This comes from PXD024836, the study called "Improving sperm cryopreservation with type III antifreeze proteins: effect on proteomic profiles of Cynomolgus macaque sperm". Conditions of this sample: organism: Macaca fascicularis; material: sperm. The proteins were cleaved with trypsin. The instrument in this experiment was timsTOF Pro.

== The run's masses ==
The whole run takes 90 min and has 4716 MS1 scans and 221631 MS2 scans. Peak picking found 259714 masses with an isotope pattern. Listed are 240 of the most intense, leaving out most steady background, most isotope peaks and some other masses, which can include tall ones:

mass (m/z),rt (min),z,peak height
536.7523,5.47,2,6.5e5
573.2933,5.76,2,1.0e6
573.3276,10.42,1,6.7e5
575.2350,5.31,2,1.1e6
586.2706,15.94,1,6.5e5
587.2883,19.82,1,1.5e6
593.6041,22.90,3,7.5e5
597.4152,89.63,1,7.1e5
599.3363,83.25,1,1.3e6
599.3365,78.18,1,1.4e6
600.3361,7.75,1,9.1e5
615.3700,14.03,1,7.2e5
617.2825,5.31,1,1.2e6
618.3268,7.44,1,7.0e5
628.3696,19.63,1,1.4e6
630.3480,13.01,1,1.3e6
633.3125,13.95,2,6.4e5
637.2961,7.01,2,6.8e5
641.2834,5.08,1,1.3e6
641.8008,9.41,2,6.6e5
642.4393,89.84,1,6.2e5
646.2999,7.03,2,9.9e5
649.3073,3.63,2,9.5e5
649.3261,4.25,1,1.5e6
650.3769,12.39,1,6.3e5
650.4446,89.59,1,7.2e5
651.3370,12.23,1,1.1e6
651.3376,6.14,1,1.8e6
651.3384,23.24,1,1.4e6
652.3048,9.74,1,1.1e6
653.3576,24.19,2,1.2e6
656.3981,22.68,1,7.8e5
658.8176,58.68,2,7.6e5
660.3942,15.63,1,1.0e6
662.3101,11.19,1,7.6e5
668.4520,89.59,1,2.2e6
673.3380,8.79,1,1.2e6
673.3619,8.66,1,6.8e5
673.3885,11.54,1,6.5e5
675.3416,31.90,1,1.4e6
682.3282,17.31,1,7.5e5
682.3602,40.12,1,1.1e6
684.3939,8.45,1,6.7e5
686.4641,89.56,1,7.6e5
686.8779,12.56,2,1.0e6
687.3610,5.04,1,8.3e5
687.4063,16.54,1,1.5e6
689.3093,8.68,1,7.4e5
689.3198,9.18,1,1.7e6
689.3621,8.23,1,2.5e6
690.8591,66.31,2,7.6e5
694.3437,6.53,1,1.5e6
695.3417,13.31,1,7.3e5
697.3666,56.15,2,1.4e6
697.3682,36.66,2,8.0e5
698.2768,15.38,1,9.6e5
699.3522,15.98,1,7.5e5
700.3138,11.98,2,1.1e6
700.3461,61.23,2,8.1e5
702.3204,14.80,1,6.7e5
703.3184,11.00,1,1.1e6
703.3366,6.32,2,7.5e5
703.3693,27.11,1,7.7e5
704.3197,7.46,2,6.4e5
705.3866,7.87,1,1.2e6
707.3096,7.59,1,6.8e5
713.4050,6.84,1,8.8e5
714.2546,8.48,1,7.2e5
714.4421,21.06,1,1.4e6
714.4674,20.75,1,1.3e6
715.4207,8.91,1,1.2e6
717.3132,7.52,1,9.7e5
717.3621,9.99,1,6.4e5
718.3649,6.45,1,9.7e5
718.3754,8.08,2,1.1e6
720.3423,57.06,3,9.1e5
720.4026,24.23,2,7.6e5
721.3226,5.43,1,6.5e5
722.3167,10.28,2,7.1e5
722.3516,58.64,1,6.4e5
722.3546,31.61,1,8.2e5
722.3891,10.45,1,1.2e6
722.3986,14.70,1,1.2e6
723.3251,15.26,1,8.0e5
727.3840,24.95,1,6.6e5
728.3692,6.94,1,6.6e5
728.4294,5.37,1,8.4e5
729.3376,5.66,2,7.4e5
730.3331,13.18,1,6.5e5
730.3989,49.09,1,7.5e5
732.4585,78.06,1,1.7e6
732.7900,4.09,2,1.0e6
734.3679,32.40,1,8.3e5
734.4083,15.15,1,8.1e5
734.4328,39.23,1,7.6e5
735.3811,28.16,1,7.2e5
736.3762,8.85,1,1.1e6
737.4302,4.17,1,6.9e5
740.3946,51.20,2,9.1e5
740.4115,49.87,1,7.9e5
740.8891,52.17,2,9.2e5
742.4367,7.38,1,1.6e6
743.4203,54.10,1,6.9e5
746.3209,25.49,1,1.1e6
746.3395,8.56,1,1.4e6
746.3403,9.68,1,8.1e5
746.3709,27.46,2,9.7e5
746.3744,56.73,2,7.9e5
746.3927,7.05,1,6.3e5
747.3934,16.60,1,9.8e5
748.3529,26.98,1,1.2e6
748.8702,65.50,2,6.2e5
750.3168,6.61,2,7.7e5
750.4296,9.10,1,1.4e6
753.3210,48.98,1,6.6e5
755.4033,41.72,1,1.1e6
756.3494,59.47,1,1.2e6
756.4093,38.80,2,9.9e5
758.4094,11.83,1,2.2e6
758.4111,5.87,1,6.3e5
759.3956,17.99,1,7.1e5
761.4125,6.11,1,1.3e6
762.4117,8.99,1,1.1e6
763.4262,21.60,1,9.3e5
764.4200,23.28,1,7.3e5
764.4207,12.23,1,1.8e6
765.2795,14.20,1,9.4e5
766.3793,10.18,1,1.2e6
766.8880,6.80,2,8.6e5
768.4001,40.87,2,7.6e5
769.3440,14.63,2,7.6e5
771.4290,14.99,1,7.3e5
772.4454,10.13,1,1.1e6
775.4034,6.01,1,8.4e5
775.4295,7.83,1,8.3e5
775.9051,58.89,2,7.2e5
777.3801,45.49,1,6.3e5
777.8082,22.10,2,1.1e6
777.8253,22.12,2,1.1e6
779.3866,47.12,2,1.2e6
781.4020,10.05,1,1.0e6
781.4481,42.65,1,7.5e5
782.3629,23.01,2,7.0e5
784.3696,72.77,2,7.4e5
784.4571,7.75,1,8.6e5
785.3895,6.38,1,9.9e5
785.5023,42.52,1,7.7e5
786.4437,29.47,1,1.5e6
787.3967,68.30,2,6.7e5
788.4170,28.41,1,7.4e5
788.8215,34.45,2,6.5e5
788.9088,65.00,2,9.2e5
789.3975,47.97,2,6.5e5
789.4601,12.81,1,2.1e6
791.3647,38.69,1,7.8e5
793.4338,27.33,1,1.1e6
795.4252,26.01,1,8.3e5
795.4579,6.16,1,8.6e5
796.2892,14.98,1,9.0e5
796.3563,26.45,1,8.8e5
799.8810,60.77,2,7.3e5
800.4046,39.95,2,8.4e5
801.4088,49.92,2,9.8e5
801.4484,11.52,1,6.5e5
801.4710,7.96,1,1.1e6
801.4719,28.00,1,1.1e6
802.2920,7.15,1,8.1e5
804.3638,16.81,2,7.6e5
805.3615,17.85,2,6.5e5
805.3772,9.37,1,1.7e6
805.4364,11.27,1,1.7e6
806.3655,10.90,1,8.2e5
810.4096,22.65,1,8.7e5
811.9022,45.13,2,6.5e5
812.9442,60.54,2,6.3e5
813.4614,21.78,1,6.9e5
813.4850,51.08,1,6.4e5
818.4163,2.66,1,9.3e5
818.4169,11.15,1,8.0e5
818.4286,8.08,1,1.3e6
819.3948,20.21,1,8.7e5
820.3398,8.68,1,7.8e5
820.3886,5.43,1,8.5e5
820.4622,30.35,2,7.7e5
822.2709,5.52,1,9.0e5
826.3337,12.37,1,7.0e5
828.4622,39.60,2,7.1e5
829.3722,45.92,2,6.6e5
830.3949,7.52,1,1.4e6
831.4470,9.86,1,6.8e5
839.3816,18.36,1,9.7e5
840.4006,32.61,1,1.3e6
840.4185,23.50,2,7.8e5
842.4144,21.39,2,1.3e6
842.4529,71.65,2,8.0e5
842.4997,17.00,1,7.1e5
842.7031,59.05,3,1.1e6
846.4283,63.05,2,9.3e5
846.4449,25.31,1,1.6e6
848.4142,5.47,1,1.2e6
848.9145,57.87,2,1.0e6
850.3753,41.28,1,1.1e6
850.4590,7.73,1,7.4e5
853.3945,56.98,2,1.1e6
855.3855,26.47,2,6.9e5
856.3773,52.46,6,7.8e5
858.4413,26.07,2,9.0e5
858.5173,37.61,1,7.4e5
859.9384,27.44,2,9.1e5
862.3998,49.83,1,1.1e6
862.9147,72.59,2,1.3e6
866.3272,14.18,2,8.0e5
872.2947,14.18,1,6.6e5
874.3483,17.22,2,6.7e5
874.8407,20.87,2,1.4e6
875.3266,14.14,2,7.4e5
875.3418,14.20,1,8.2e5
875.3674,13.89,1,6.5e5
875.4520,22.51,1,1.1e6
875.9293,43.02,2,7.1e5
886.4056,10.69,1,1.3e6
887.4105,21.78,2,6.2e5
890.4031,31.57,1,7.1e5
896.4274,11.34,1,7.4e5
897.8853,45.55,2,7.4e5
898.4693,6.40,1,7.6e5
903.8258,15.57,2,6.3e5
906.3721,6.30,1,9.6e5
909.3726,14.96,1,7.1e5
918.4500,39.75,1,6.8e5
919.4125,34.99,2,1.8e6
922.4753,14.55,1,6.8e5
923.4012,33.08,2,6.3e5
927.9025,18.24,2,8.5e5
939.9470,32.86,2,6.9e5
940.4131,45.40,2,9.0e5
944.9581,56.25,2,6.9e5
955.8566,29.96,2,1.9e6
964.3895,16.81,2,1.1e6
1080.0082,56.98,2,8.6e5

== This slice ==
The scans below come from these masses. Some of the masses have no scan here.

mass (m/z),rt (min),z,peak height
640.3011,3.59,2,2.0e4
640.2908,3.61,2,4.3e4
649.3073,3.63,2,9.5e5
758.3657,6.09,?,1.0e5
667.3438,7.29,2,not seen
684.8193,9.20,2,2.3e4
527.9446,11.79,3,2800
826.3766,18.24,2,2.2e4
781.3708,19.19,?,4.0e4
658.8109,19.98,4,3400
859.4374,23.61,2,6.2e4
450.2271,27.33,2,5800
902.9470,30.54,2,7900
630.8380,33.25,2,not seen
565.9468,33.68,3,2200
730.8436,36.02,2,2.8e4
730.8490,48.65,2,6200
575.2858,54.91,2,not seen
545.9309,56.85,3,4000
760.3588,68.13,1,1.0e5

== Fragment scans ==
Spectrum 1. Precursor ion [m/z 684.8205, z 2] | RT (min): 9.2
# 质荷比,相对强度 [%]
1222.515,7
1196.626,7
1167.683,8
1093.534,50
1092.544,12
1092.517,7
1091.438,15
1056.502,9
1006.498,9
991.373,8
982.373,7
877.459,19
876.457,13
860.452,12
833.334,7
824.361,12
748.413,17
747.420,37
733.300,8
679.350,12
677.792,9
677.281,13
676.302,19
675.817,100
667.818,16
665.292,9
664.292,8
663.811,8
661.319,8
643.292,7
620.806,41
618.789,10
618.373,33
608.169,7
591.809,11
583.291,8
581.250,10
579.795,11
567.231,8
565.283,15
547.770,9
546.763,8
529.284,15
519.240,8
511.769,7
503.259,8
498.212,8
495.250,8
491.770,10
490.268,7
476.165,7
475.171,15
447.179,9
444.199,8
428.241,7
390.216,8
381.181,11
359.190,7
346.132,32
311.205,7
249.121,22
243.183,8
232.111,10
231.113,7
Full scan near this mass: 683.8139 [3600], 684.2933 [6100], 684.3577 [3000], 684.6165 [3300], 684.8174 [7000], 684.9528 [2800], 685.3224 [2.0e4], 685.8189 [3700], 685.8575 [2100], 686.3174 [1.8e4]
Peptide: EFSEEEKETLK, very strong, 99%
Matched peaks: 618.373 is y5; 747.420 is y6; 876.457 is y7; 503.259 is y8^2; 1092.544 is y9; 546.763 is y9^2; 1222.515 is b10; 346.132 is b3-H2O; 475.171 is b4-H2O; 991.373 is b8-NH3; 1091.438 is b9-H2O; 249.121 is a2; 675.817 is precursor-H2O^2; 676.302 is precursor-NH3^2; 359.190 is KET internal

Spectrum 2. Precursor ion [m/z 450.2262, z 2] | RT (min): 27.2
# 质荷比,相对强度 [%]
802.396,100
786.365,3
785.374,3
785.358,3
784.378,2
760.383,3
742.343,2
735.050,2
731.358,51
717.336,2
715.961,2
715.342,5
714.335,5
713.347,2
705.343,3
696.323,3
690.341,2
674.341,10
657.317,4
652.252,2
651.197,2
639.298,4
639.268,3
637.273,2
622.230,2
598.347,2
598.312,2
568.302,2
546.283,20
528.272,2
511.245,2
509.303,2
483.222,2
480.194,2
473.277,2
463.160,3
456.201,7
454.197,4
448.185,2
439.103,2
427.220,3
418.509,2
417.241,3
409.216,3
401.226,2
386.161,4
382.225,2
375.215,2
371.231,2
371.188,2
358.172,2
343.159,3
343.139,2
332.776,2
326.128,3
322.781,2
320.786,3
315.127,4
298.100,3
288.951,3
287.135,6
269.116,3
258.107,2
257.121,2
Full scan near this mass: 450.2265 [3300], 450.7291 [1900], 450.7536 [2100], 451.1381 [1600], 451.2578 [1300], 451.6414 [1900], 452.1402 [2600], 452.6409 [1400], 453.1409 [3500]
Peptide: PAGQEIER, very strong, 99%
Matched peaks: 417.241 is y3; 546.283 is y4; 674.341 is y5; 731.358 is y6; 802.396 is y7; 287.135 is y2-NH3; 528.272 is y4-H2O; 657.317 is y5-NH3; 713.347 is y6-H2O; 714.335 is y6-NH3; 784.378 is y7-H2O; 785.374 is y7-NH3; 257.121 is AGQ internal; 258.107 is QE internal; 315.127 is GQE internal; 371.188 is QEI internal; 386.161 is AGQE internal

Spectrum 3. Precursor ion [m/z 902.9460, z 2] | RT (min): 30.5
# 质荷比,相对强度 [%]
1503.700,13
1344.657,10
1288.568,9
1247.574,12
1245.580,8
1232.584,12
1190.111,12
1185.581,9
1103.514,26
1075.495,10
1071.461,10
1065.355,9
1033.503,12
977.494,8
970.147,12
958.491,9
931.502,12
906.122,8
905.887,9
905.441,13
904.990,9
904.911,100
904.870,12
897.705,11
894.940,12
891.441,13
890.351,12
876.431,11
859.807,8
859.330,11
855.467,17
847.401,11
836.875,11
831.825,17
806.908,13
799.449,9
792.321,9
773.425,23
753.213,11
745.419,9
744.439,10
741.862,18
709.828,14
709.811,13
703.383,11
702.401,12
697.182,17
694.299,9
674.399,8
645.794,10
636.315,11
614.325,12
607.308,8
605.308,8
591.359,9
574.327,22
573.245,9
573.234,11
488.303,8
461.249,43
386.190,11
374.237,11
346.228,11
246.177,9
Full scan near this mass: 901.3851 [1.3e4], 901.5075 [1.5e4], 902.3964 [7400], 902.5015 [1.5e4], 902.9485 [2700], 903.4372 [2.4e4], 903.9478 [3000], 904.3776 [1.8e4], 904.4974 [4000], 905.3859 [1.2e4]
Peptide: [Glu->pyro-Glu]-EIVHIQAGQC[Carbamidomethyl]GNQIGAK, very weak, 20%; [Glu->pyro-Glu]-EIVHLQAGQC[Carbamidomethyl]GNQIGAK, very weak, 20%
These differ only by I and L, which have the same mass.
Matched peaks under the best match: 847.401 is y8; 1103.514 is y11; 1344.657 is y13; 461.249 is b4; 574.327 is b5; 773.425 is b7; 958.491 is b9

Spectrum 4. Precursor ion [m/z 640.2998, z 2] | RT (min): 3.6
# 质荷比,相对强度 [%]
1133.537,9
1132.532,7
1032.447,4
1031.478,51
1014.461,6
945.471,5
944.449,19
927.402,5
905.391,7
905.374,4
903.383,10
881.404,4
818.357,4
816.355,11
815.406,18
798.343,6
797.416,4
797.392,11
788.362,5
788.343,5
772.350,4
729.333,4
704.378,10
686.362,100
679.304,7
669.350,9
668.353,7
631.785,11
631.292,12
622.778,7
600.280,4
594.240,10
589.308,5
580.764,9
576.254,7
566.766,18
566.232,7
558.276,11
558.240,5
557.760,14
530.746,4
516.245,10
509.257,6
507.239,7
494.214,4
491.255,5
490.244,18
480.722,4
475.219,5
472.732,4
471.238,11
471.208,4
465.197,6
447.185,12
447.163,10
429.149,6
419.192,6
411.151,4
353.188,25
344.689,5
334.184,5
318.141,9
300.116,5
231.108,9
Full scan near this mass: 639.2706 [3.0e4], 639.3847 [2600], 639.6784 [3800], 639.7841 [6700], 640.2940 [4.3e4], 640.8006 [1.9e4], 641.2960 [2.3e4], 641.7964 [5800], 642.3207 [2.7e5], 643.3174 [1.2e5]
Peptide: FTSEEPVHHS[Dehydrated]K, strong, 85%
Matched peaks: 353.188 is y3; 490.244 is y4; 589.308 is y5; 686.362 is y6; 815.406 is y7; 944.449 is y8; 472.732 is y8^2; 1031.478 is y9; 516.245 is y9^2; 1132.532 is y10; 566.766 is y10^2; 465.197 is b4; 594.240 is b5; 927.402 is b8; 668.353 is y6-H2O; 669.350 is y6-NH3; 797.416 is y7-H2O; 1014.461 is y9-NH3; 507.239 is y9-H2O^2; 557.760 is y10-H2O^2; 231.108 is b2-H2O; 318.141 is b3-H2O; 447.185 is b4-H2O; 772.350 is b7-H2O; 558.240 is b10-H2O^2; 631.292 is precursor-H2O^2; 631.785 is precursor-NH3^2; 334.184 is PVH internal; 447.163 is TSEE internal; 471.238 is PVHH internal; 1133.537 is y10+i

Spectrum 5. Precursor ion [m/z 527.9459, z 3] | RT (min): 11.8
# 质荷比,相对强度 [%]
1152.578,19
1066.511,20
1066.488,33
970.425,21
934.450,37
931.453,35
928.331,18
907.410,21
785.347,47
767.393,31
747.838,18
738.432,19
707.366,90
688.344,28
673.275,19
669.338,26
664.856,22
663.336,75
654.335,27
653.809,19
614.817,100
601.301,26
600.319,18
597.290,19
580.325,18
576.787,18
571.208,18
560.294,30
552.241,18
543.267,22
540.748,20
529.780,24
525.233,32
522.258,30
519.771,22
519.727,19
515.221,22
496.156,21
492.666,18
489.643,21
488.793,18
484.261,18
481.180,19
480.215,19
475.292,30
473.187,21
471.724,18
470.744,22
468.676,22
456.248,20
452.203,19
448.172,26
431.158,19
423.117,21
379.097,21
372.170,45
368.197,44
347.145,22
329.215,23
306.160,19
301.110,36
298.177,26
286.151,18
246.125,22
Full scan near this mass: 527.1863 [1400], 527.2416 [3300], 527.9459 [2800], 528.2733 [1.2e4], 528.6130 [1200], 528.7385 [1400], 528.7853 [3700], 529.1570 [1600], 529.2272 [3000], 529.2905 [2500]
Peptide: KQPPSISHFGENIK, strong, 90%
Matched peaks: 560.294 is y5; 707.366 is y6; 931.453 is y8; 614.817 is y11^2; 663.336 is y12^2; 543.267 is y5-NH3; 654.335 is y12-H2O^2; 301.110 is GEN internal; 522.258 is PSISH internal

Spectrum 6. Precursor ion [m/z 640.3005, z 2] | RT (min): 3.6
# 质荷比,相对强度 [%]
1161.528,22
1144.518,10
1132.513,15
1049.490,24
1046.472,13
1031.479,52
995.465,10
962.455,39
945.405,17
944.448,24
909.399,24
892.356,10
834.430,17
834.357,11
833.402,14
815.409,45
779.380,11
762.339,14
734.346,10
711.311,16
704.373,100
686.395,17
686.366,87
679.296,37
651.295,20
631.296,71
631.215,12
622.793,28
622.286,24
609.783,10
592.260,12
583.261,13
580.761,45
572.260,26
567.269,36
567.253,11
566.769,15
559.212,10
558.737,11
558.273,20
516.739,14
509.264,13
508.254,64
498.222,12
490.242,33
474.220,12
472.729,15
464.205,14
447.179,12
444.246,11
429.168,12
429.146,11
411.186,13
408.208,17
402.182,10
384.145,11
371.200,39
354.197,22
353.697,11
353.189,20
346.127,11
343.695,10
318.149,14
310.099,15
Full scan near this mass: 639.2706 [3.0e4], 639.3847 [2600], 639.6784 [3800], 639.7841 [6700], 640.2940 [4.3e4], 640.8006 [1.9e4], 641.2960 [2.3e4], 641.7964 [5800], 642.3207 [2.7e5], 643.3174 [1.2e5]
The same precursor as scan 4 and at about the same time. A modification may sit on another residue here, which would move the fragments between the two sites. The peaks in common include that scan's y7, y8, y8^2, y9, y10 and y10^2.
Peptide: FTSEE[Dehydrated]PVHHSK, moderate, 65%; FT[Dehydrated]SEEPVHHSK, very weak, 15%; FTS[Dehydrated]EEPVHHSK, very weak, 5%
Localization is not certain.
Matched peaks under the best match: 371.200 is y3; 508.254 is y4; 704.373 is y6; 815.409 is y7; 408.208 is y7^2; 944.448 is y8; 472.729 is y8^2; 1031.479 is y9; 1132.513 is y10; 566.769 is y10^2; 909.399 is b8; 1046.472 is b9; 567.253 is b10^2; 353.189 is y3-H2O; 490.242 is y4-H2O; 686.366 is y6-H2O; 447.179 is b4-H2O; 631.296 is precursor-H2O^2; 558.273 is PVHHS internal

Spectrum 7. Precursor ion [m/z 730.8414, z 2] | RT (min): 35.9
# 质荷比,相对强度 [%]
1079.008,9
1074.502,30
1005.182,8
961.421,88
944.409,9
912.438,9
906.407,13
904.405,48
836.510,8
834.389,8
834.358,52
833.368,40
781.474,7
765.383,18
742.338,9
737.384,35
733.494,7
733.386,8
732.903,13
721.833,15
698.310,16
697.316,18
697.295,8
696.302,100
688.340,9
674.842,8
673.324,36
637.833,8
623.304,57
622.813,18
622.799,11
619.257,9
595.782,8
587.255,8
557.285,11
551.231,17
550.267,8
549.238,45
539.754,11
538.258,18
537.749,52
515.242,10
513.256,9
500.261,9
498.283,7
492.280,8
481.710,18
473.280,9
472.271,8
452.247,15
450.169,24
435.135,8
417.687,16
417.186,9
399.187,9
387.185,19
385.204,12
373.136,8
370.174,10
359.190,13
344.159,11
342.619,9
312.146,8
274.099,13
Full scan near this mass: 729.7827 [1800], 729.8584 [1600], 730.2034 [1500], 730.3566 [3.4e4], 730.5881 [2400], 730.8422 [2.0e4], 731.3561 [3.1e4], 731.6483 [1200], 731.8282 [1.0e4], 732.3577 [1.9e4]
Peptide: DTGLLGAHFVC[Carbamidomethyl]DR, very strong, 99%
Matched peaks: 450.169 is y3; 549.238 is y4; 696.302 is y5; 833.368 is y6; 417.186 is y6^2; 904.405 is y7; 961.421 is y8; 1074.502 is y9; 537.749 is y9^2; 622.813 is y11^2; 673.324 is y12^2; 274.099 is b3; 387.185 is b4; 500.261 is b5; 557.285 is b6; 765.383 is b8; 912.438 is b9; 944.409 is y8-NH3; 359.190 is a4; 472.271 is a5; 737.384 is a8; 721.833 is precursor-H2O^2

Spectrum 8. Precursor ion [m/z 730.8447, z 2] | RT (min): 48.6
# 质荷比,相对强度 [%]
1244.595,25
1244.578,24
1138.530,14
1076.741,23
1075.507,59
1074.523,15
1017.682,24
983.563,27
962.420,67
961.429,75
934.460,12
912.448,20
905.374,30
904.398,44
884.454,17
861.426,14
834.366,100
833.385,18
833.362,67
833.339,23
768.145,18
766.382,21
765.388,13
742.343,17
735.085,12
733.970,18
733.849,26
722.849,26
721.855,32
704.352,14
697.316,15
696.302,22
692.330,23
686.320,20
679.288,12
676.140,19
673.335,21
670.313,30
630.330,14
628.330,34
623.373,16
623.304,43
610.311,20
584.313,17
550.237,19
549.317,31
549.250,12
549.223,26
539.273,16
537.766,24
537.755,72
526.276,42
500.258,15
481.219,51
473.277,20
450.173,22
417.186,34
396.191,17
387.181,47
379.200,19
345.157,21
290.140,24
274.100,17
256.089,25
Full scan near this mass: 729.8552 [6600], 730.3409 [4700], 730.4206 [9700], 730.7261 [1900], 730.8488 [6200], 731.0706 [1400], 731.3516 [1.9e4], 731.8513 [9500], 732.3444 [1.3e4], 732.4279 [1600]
Same precursor as scan 7, but 13 min later. The peaks in common include scan 7's y4, y5, y6, y6^2, y7, y8, y9 and y12^2.
Peptide: DTGLLGAHFVC[Carbamidomethyl]DR, very strong, 99%
Matched peaks: 290.140 is y2; 450.173 is y3; 549.250 is y4; 696.302 is y5; 833.362 is y6; 417.186 is y6^2; 904.398 is y7; 961.429 is y8; 481.219 is y8^2; 1074.523 is y9; 537.766 is y9^2; 1244.595 is y11; 673.335 is y12^2; 274.100 is b3; 387.181 is b4; 628.330 is b7; 765.388 is b8; 912.448 is b9; 679.288 is y5-NH3; 256.089 is b3-H2O; 539.273 is b6-H2O; 610.311 is b7-H2O; 884.454 is a9; 721.855 is precursor-H2O^2

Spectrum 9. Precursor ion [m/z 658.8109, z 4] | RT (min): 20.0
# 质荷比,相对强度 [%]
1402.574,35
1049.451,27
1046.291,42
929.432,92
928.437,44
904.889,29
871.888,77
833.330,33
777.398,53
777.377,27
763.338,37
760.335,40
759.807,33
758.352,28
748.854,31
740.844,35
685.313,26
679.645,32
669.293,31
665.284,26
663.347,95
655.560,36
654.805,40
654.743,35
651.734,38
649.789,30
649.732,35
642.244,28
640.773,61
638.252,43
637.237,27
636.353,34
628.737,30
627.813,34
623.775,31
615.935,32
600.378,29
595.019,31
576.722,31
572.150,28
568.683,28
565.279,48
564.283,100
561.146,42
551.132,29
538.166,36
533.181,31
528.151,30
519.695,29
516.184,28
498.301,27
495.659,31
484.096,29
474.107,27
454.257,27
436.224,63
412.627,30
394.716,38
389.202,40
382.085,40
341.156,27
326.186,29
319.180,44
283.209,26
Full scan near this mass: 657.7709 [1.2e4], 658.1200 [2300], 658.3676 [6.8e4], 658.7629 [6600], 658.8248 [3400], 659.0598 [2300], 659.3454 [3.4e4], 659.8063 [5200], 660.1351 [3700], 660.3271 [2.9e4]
Peptide: unassigned

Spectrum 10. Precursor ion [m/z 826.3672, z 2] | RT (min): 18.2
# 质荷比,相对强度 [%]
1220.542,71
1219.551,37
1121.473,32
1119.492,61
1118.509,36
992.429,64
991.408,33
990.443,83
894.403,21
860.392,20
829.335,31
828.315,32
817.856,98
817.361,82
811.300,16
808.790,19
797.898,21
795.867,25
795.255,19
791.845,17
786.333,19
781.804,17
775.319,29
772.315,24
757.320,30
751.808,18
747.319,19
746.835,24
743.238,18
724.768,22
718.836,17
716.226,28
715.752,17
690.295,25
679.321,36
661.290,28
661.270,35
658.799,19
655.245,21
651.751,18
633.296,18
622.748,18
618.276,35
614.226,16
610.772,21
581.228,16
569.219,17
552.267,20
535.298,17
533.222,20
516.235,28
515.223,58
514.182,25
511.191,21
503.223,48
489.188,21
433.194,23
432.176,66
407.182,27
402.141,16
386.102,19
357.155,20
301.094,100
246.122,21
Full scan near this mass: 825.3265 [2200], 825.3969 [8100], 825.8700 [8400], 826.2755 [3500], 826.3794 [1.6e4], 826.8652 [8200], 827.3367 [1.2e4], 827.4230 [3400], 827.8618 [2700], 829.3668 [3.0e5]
Peptide: ERM[Oxidation]TQAEEESRNR, very weak, 30%
Matched peaks: 990.443 is y8; 1118.509 is y9; 1219.551 is y10; 433.194 is b3; 991.408 is b8; 817.361 is precursor-H2O^2; 817.856 is precursor-NH3^2

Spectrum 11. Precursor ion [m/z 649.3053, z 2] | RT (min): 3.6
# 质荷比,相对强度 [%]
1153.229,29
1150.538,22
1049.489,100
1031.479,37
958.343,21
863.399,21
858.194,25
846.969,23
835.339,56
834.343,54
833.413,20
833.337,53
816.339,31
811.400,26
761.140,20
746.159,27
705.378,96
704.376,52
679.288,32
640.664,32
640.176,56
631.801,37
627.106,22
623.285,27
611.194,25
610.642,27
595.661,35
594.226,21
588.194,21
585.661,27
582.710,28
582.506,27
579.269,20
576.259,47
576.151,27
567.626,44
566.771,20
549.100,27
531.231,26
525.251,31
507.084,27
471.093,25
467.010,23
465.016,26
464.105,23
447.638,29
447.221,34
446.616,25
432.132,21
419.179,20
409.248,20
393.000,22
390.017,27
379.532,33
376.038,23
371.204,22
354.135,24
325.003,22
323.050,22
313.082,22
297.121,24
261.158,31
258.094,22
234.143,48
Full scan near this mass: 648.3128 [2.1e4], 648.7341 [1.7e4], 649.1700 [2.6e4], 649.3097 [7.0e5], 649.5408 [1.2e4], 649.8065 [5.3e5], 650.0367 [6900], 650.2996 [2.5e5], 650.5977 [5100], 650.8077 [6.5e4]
Against scan 4, the neutral mass is about 18.01 Da heavier. The peaks in common include scan 4's b5. Shifted by that mass, divided by the ion's charge: scan 4's y3 to 371.204, y6 to 704.376, y7 to 833.413, y9 to 1049.489, y9^2 to 525.251.
Peptide: FTSEEPVHHSK, very strong, 99%
Matched peaks: 234.143 is y2; 371.204 is y3; 704.376 is y6; 833.413 is y7; 1049.489 is y9; 525.251 is y9^2; 1150.538 is y10; 594.226 is b5; 576.259 is b10^2; 1031.479 is y9-H2O; 566.771 is y10-H2O^2

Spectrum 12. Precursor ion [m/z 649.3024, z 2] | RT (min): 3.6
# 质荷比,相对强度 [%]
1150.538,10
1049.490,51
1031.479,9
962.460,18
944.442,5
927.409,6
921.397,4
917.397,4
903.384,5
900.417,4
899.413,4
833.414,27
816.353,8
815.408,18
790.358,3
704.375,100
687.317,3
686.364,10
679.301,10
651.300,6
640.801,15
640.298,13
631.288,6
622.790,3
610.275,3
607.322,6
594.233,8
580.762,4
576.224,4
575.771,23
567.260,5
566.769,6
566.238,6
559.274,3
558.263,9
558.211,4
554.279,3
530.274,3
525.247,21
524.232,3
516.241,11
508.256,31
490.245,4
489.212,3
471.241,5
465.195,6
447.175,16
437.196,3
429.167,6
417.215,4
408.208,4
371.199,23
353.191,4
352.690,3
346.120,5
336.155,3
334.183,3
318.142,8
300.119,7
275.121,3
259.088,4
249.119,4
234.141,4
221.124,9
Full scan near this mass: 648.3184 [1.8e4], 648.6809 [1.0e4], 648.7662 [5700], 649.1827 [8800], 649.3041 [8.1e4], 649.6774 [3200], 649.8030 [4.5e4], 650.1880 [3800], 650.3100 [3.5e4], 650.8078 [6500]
The same precursor as scan 11 and at about the same time. Recurring here: that scan's b5, y2, y3, y6, y7, y9, y9^2 and y10.
Peptide: FTSEEPVHHSK, very strong, 99%
Matched peaks: 234.141 is y2; 371.199 is y3; 508.256 is y4; 607.322 is y5; 704.375 is y6; 352.690 is y6^2; 833.414 is y7; 417.215 is y7^2; 962.460 is y8; 1049.490 is y9; 525.247 is y9^2; 1150.538 is y10; 575.771 is y10^2; 249.119 is b2; 336.155 is b3; 465.195 is b4; 594.233 is b5; 790.358 is b7; 927.409 is b8; 353.191 is y3-H2O; 490.245 is y4-H2O; 686.364 is y6-H2O; 815.408 is y7-H2O; 408.208 is y7-H2O^2; 944.442 is y8-H2O; 1031.479 is y9-H2O; 516.241 is y9-H2O^2; 566.769 is y10-H2O^2; 567.260 is y10-NH3^2; 318.142 is b3-H2O; 447.175 is b4-H2O; 576.224 is b5-H2O; 221.124 is a2; 437.196 is a4; 566.238 is a5; 899.413 is a8; 640.298 is precursor-H2O^2; 259.088 is EE internal; 275.121 is HH internal; 334.183 is PVH internal; 346.120 is SEE internal; 471.241 is PVHH internal; 640.801 is precursor-H2O^2+i; 900.417 is a8+i

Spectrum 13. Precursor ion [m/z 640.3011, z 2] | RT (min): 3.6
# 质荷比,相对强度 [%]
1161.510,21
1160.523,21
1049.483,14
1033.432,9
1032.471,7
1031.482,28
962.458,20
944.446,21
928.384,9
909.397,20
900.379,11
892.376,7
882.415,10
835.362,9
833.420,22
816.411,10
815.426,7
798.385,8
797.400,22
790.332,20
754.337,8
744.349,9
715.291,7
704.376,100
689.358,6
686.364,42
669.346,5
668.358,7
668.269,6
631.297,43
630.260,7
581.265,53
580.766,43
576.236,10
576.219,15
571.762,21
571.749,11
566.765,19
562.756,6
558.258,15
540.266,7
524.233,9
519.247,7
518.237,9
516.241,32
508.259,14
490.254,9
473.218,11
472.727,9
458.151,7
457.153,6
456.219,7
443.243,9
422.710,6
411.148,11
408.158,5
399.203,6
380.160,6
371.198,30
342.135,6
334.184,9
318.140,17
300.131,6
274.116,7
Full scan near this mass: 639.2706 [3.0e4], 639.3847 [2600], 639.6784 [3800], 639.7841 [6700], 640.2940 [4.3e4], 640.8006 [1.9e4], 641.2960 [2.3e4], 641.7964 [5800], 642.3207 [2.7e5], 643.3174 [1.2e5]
The same precursor as scan 4 and at about the same time. A modification may sit on another residue here, which would move the fragments between the two sites. Shared peaks include scan 4's y9, y9^2 and y10^2.
Peptide: FTS[Dehydrated]EEPVHHSK, weak, 50%; FT[Dehydrated]SEEPVHHSK, very weak, 20%; FTSE[Dehydrated]EPVHHSK, very weak, 15%
Localization is not certain.
Matched peaks under the best match: 371.198 is y3; 508.259 is y4; 704.376 is y6; 833.420 is y7; 962.458 is y8; 1031.482 is y9; 516.241 is y9^2; 566.765 is y10^2; 318.140 is b3; 576.219 is b5; 909.397 is b8; 490.254 is y4-H2O; 686.364 is y6-H2O; 944.446 is y8-H2O; 472.727 is y8-H2O^2; 473.218 is y8-NH3^2; 558.258 is y10-NH3^2; 300.131 is b3-H2O; 754.337 is b7-H2O; 631.297 is precursor-H2O^2; 334.184 is PVH internal

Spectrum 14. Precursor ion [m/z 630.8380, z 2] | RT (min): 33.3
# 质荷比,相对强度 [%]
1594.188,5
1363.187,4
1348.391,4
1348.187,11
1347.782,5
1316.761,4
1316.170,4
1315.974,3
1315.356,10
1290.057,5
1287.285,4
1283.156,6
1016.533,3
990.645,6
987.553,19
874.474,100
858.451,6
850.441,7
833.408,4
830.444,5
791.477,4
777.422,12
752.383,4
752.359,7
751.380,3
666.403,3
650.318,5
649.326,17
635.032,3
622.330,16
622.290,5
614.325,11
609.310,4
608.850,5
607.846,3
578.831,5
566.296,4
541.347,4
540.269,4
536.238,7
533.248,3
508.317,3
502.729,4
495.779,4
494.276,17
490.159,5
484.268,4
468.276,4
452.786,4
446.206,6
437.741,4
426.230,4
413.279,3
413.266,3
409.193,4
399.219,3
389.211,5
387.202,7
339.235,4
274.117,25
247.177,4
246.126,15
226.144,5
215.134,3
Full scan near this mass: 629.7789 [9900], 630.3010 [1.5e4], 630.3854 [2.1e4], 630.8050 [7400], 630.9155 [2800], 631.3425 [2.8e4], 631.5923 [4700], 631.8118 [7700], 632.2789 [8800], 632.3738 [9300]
Peptide: C[Carbamidomethyl]LLPKIETMR, moderate, 75%
Matched peaks: 536.238 is y4; 649.326 is y5; 777.422 is y6; 389.211 is y6^2; 874.474 is y7; 437.741 is y7^2; 987.553 is y8; 494.276 is y8^2; 274.117 is b2; 387.202 is b3; 246.126 is a2; 622.330 is precursor-NH3^2; 339.235 is LPK internal; 468.276 is PKIE internal

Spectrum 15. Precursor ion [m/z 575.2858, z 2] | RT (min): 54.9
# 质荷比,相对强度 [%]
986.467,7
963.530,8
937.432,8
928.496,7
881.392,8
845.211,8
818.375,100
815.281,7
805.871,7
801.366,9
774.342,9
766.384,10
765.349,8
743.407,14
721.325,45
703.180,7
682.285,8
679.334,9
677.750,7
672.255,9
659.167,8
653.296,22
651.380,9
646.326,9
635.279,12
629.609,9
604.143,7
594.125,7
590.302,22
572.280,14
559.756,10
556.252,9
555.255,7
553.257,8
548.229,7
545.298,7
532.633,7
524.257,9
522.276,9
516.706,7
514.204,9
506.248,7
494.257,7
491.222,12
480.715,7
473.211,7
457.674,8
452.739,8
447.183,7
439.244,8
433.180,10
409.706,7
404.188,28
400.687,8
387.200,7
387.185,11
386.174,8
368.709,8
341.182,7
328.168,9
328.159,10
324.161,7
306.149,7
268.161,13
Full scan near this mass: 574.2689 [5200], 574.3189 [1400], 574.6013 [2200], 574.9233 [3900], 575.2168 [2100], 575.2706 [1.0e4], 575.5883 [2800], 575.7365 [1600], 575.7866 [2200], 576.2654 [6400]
Peptide: AFLPMVSHTF, very strong, 99%
Matched peaks: 404.188 is y3; 491.222 is y4; 721.325 is y6; 818.375 is y7; 386.174 is y3-H2O; 473.211 is y4-H2O; 572.280 is y5-H2O; 400.687 is y7-H2O^2; 324.161 is VSH internal; 328.168 is PMV internal; 653.296 is PMVSHT internal

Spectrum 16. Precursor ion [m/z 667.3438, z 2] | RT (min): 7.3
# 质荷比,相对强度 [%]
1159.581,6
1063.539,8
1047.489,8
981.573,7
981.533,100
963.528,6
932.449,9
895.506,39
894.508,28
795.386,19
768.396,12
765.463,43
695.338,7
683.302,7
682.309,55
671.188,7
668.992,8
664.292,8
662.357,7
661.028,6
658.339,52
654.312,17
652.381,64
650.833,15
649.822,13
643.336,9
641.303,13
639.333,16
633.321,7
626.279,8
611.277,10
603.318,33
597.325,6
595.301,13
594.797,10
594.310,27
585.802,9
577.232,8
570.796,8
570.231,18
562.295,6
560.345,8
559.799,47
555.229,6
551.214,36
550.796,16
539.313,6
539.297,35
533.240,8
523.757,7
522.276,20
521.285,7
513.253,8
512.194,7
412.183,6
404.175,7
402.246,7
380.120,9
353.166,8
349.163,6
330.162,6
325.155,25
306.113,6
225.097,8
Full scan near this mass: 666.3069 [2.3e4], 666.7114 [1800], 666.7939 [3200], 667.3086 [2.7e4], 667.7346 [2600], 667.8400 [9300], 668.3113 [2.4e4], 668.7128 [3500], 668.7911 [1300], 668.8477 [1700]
Peptide: GASHSELIHNLR, very strong, 99%
Matched peaks: 402.246 is y3; 539.297 is y4; 652.381 is y5; 765.463 is y6; 894.508 is y7; 981.533 is y8; 559.799 is y9^2; 603.318 is y10^2; 682.309 is b7; 795.386 is b8; 932.449 is b9; 523.757 is b10^2; 1159.581 is b11; 522.276 is y4-NH3; 963.528 is y8-H2O; 550.796 is y9-H2O^2; 594.310 is y10-H2O^2; 594.797 is y10-NH3^2; 551.214 is b6-H2O; 664.292 is b7-H2O; 654.312 is a7; 658.339 is precursor-H2O^2; 225.097 is SH internal; 330.162 is SEL internal; 595.301 is y10-NH3^2+i

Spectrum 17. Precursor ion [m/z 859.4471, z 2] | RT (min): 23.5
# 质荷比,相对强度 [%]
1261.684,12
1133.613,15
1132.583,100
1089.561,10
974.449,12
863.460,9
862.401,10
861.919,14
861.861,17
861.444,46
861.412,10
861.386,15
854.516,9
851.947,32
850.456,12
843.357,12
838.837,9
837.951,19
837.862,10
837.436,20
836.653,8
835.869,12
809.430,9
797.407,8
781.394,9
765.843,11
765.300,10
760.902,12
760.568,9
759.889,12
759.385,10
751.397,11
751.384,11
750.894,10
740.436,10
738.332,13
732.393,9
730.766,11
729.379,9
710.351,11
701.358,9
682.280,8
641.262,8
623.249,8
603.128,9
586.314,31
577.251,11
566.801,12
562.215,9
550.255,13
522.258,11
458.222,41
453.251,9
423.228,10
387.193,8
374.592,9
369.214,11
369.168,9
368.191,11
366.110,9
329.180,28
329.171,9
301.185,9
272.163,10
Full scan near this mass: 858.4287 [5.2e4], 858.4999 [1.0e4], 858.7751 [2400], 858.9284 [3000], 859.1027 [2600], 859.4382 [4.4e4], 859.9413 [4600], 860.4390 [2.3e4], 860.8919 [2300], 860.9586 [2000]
Peptide: TVQEKPEAVLTSYPR, very weak, 35%
Matched peaks: 522.258 is y4; 1132.583 is y10; 566.801 is y10^2; 759.385 is y13^2; 329.180 is b3; 458.222 is b4; 586.314 is b5; 750.894 is y13-NH3^2; 301.185 is a3; 850.456 is precursor-H2O^2; 751.397 is y13-NH3^2+i; 759.889 is y13^2+i

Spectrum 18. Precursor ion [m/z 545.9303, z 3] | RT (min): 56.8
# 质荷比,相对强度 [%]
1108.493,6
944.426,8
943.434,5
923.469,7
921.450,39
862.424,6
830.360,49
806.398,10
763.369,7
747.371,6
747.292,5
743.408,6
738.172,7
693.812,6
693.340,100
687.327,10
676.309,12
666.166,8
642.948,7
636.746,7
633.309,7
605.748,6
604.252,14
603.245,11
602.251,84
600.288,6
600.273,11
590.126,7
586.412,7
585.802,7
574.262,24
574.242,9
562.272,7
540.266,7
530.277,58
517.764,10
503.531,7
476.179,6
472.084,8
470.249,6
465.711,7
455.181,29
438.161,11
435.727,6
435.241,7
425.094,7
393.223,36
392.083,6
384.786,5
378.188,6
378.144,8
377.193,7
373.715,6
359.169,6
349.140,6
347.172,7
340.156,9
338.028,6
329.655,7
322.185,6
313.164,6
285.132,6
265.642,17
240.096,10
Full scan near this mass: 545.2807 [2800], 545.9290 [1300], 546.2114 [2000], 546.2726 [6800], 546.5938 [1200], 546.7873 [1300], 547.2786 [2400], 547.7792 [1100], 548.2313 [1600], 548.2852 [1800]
Peptide: QQT[Dehydrated]DFLDIYHAFR, weak, 55%; QQTD[Dehydrated]FLDIYHAFR, very weak, 35%
Localization is not certain.
Matched peaks under the best match: 322.185 is y2; 393.223 is y3; 530.277 is y4; 265.642 is y4^2; 693.340 is y5; 347.172 is y5^2; 921.450 is y7; 517.764 is y8^2; 340.156 is b3; 455.181 is b4; 602.251 is b5; 830.360 is b7; 943.434 is b8; 676.309 is y5-NH3; 240.096 is b2-NH3; 438.161 is b4-NH3

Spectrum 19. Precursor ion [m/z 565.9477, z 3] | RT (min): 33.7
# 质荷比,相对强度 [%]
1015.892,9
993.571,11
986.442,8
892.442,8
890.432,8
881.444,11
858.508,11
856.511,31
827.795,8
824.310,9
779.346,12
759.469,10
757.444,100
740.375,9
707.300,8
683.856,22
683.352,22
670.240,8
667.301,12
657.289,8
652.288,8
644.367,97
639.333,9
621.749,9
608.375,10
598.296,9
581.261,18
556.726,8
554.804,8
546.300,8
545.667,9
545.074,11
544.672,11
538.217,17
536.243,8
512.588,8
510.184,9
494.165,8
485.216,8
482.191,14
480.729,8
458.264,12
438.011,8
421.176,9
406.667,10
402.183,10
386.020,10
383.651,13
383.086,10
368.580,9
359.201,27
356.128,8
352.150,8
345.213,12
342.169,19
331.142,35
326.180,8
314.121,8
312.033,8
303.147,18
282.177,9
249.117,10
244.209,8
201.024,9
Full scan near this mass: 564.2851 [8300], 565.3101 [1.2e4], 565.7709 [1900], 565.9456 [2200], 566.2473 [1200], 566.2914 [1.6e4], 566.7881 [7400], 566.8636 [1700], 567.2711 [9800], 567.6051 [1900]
Peptide: C[Carbamidomethyl]GLAGEDHVLSVVPSR, very strong, 99%
Matched peaks: 359.201 is y3; 458.264 is y4; 644.367 is y6; 757.444 is y7; 856.511 is y8; 993.571 is y9; 554.804 is y10^2; 683.352 is y13^2; 331.142 is b3; 402.183 is b4; 342.169 is y3-NH3; 546.300 is y10-NH3^2; 639.333 is y12-NH3^2; 303.147 is a3; 683.856 is y13^2+i

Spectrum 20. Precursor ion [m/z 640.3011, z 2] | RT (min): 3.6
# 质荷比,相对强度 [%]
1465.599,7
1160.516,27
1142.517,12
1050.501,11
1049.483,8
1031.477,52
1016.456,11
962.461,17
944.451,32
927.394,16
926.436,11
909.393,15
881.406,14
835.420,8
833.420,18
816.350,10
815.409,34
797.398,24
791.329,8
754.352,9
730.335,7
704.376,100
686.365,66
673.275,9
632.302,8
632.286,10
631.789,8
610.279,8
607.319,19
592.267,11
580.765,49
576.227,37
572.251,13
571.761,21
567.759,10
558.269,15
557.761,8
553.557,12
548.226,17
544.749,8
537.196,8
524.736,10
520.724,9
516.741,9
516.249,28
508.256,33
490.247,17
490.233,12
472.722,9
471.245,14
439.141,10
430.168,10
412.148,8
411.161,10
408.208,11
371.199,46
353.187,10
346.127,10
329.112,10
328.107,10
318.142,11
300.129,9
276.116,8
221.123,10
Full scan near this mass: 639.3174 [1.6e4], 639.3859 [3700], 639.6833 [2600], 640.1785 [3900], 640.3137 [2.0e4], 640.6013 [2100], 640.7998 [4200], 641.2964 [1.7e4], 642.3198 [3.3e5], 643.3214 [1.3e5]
Same precursor as scan 4 and at about the same time. A modification may sit on another residue here, which would move the fragments between the two sites. Recurring here: scan 4's y7, y8, y8^2, y9 and y9^2.
Peptide: FTSEE[Dehydrated]PVHHSK, moderate, 70%; FTSE[Dehydrated]EPVHHSK, very weak, 10%; FTS[Dehydrated]EEPVHHSK, very weak, 10%
Localization is not certain.
Matched peaks under the best match: 371.199 is y3; 508.256 is y4; 607.319 is y5; 704.376 is y6; 815.409 is y7; 408.208 is y7^2; 944.451 is y8; 472.722 is y8^2; 1031.477 is y9; 516.249 is y9^2; 576.227 is b5; 673.275 is b6; 909.393 is b8; 353.187 is y3-H2O; 490.247 is y4-H2O; 686.365 is y6-H2O; 797.398 is y7-H2O; 926.436 is y8-H2O; 557.761 is y10-H2O^2; 318.142 is b3-H2O; 221.123 is a2; 548.226 is a5; 881.406 is a8; 631.789 is precursor-NH3^2; 558.269 is PVHHS internal; 632.286 is precursor-NH3^2+i

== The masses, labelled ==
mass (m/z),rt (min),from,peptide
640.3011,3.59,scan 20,FTSEE[Dehydrated]PVHHSK (site uncertain)
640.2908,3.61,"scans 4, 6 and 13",FTSEEPVHHS[Dehydrated]K
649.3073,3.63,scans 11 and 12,FTSEEPVHHSK
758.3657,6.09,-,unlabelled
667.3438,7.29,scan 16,GASHSELIHNLR
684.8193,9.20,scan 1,EFSEEEKETLK
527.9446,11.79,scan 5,KQPPSISHFGENIK
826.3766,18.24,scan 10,ERM[Oxidation]TQAEEESRNR (only a guess)
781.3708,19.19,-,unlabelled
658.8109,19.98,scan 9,unlabelled
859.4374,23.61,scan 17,TVQEKPEAVLTSYPR (only a guess)
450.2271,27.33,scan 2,PAGQEIER
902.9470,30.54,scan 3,[Glu->pyro-Glu]-EIVHIQAGQC[Carbamidomethyl]GNQIGAK (only a guess)
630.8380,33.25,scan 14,C[Carbamidomethyl]LLPKIETMR (uncertain)
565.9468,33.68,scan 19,C[Carbamidomethyl]GLAGEDHVLSVVPSR
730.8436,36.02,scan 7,DTGLLGAHFVC[Carbamidomethyl]DR
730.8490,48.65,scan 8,DTGLLGAHFVC[Carbamidomethyl]DR
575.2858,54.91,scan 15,AFLPMVSHTF
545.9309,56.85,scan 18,QQT[Dehydrated]DFLDIYHAFR (site uncertain)
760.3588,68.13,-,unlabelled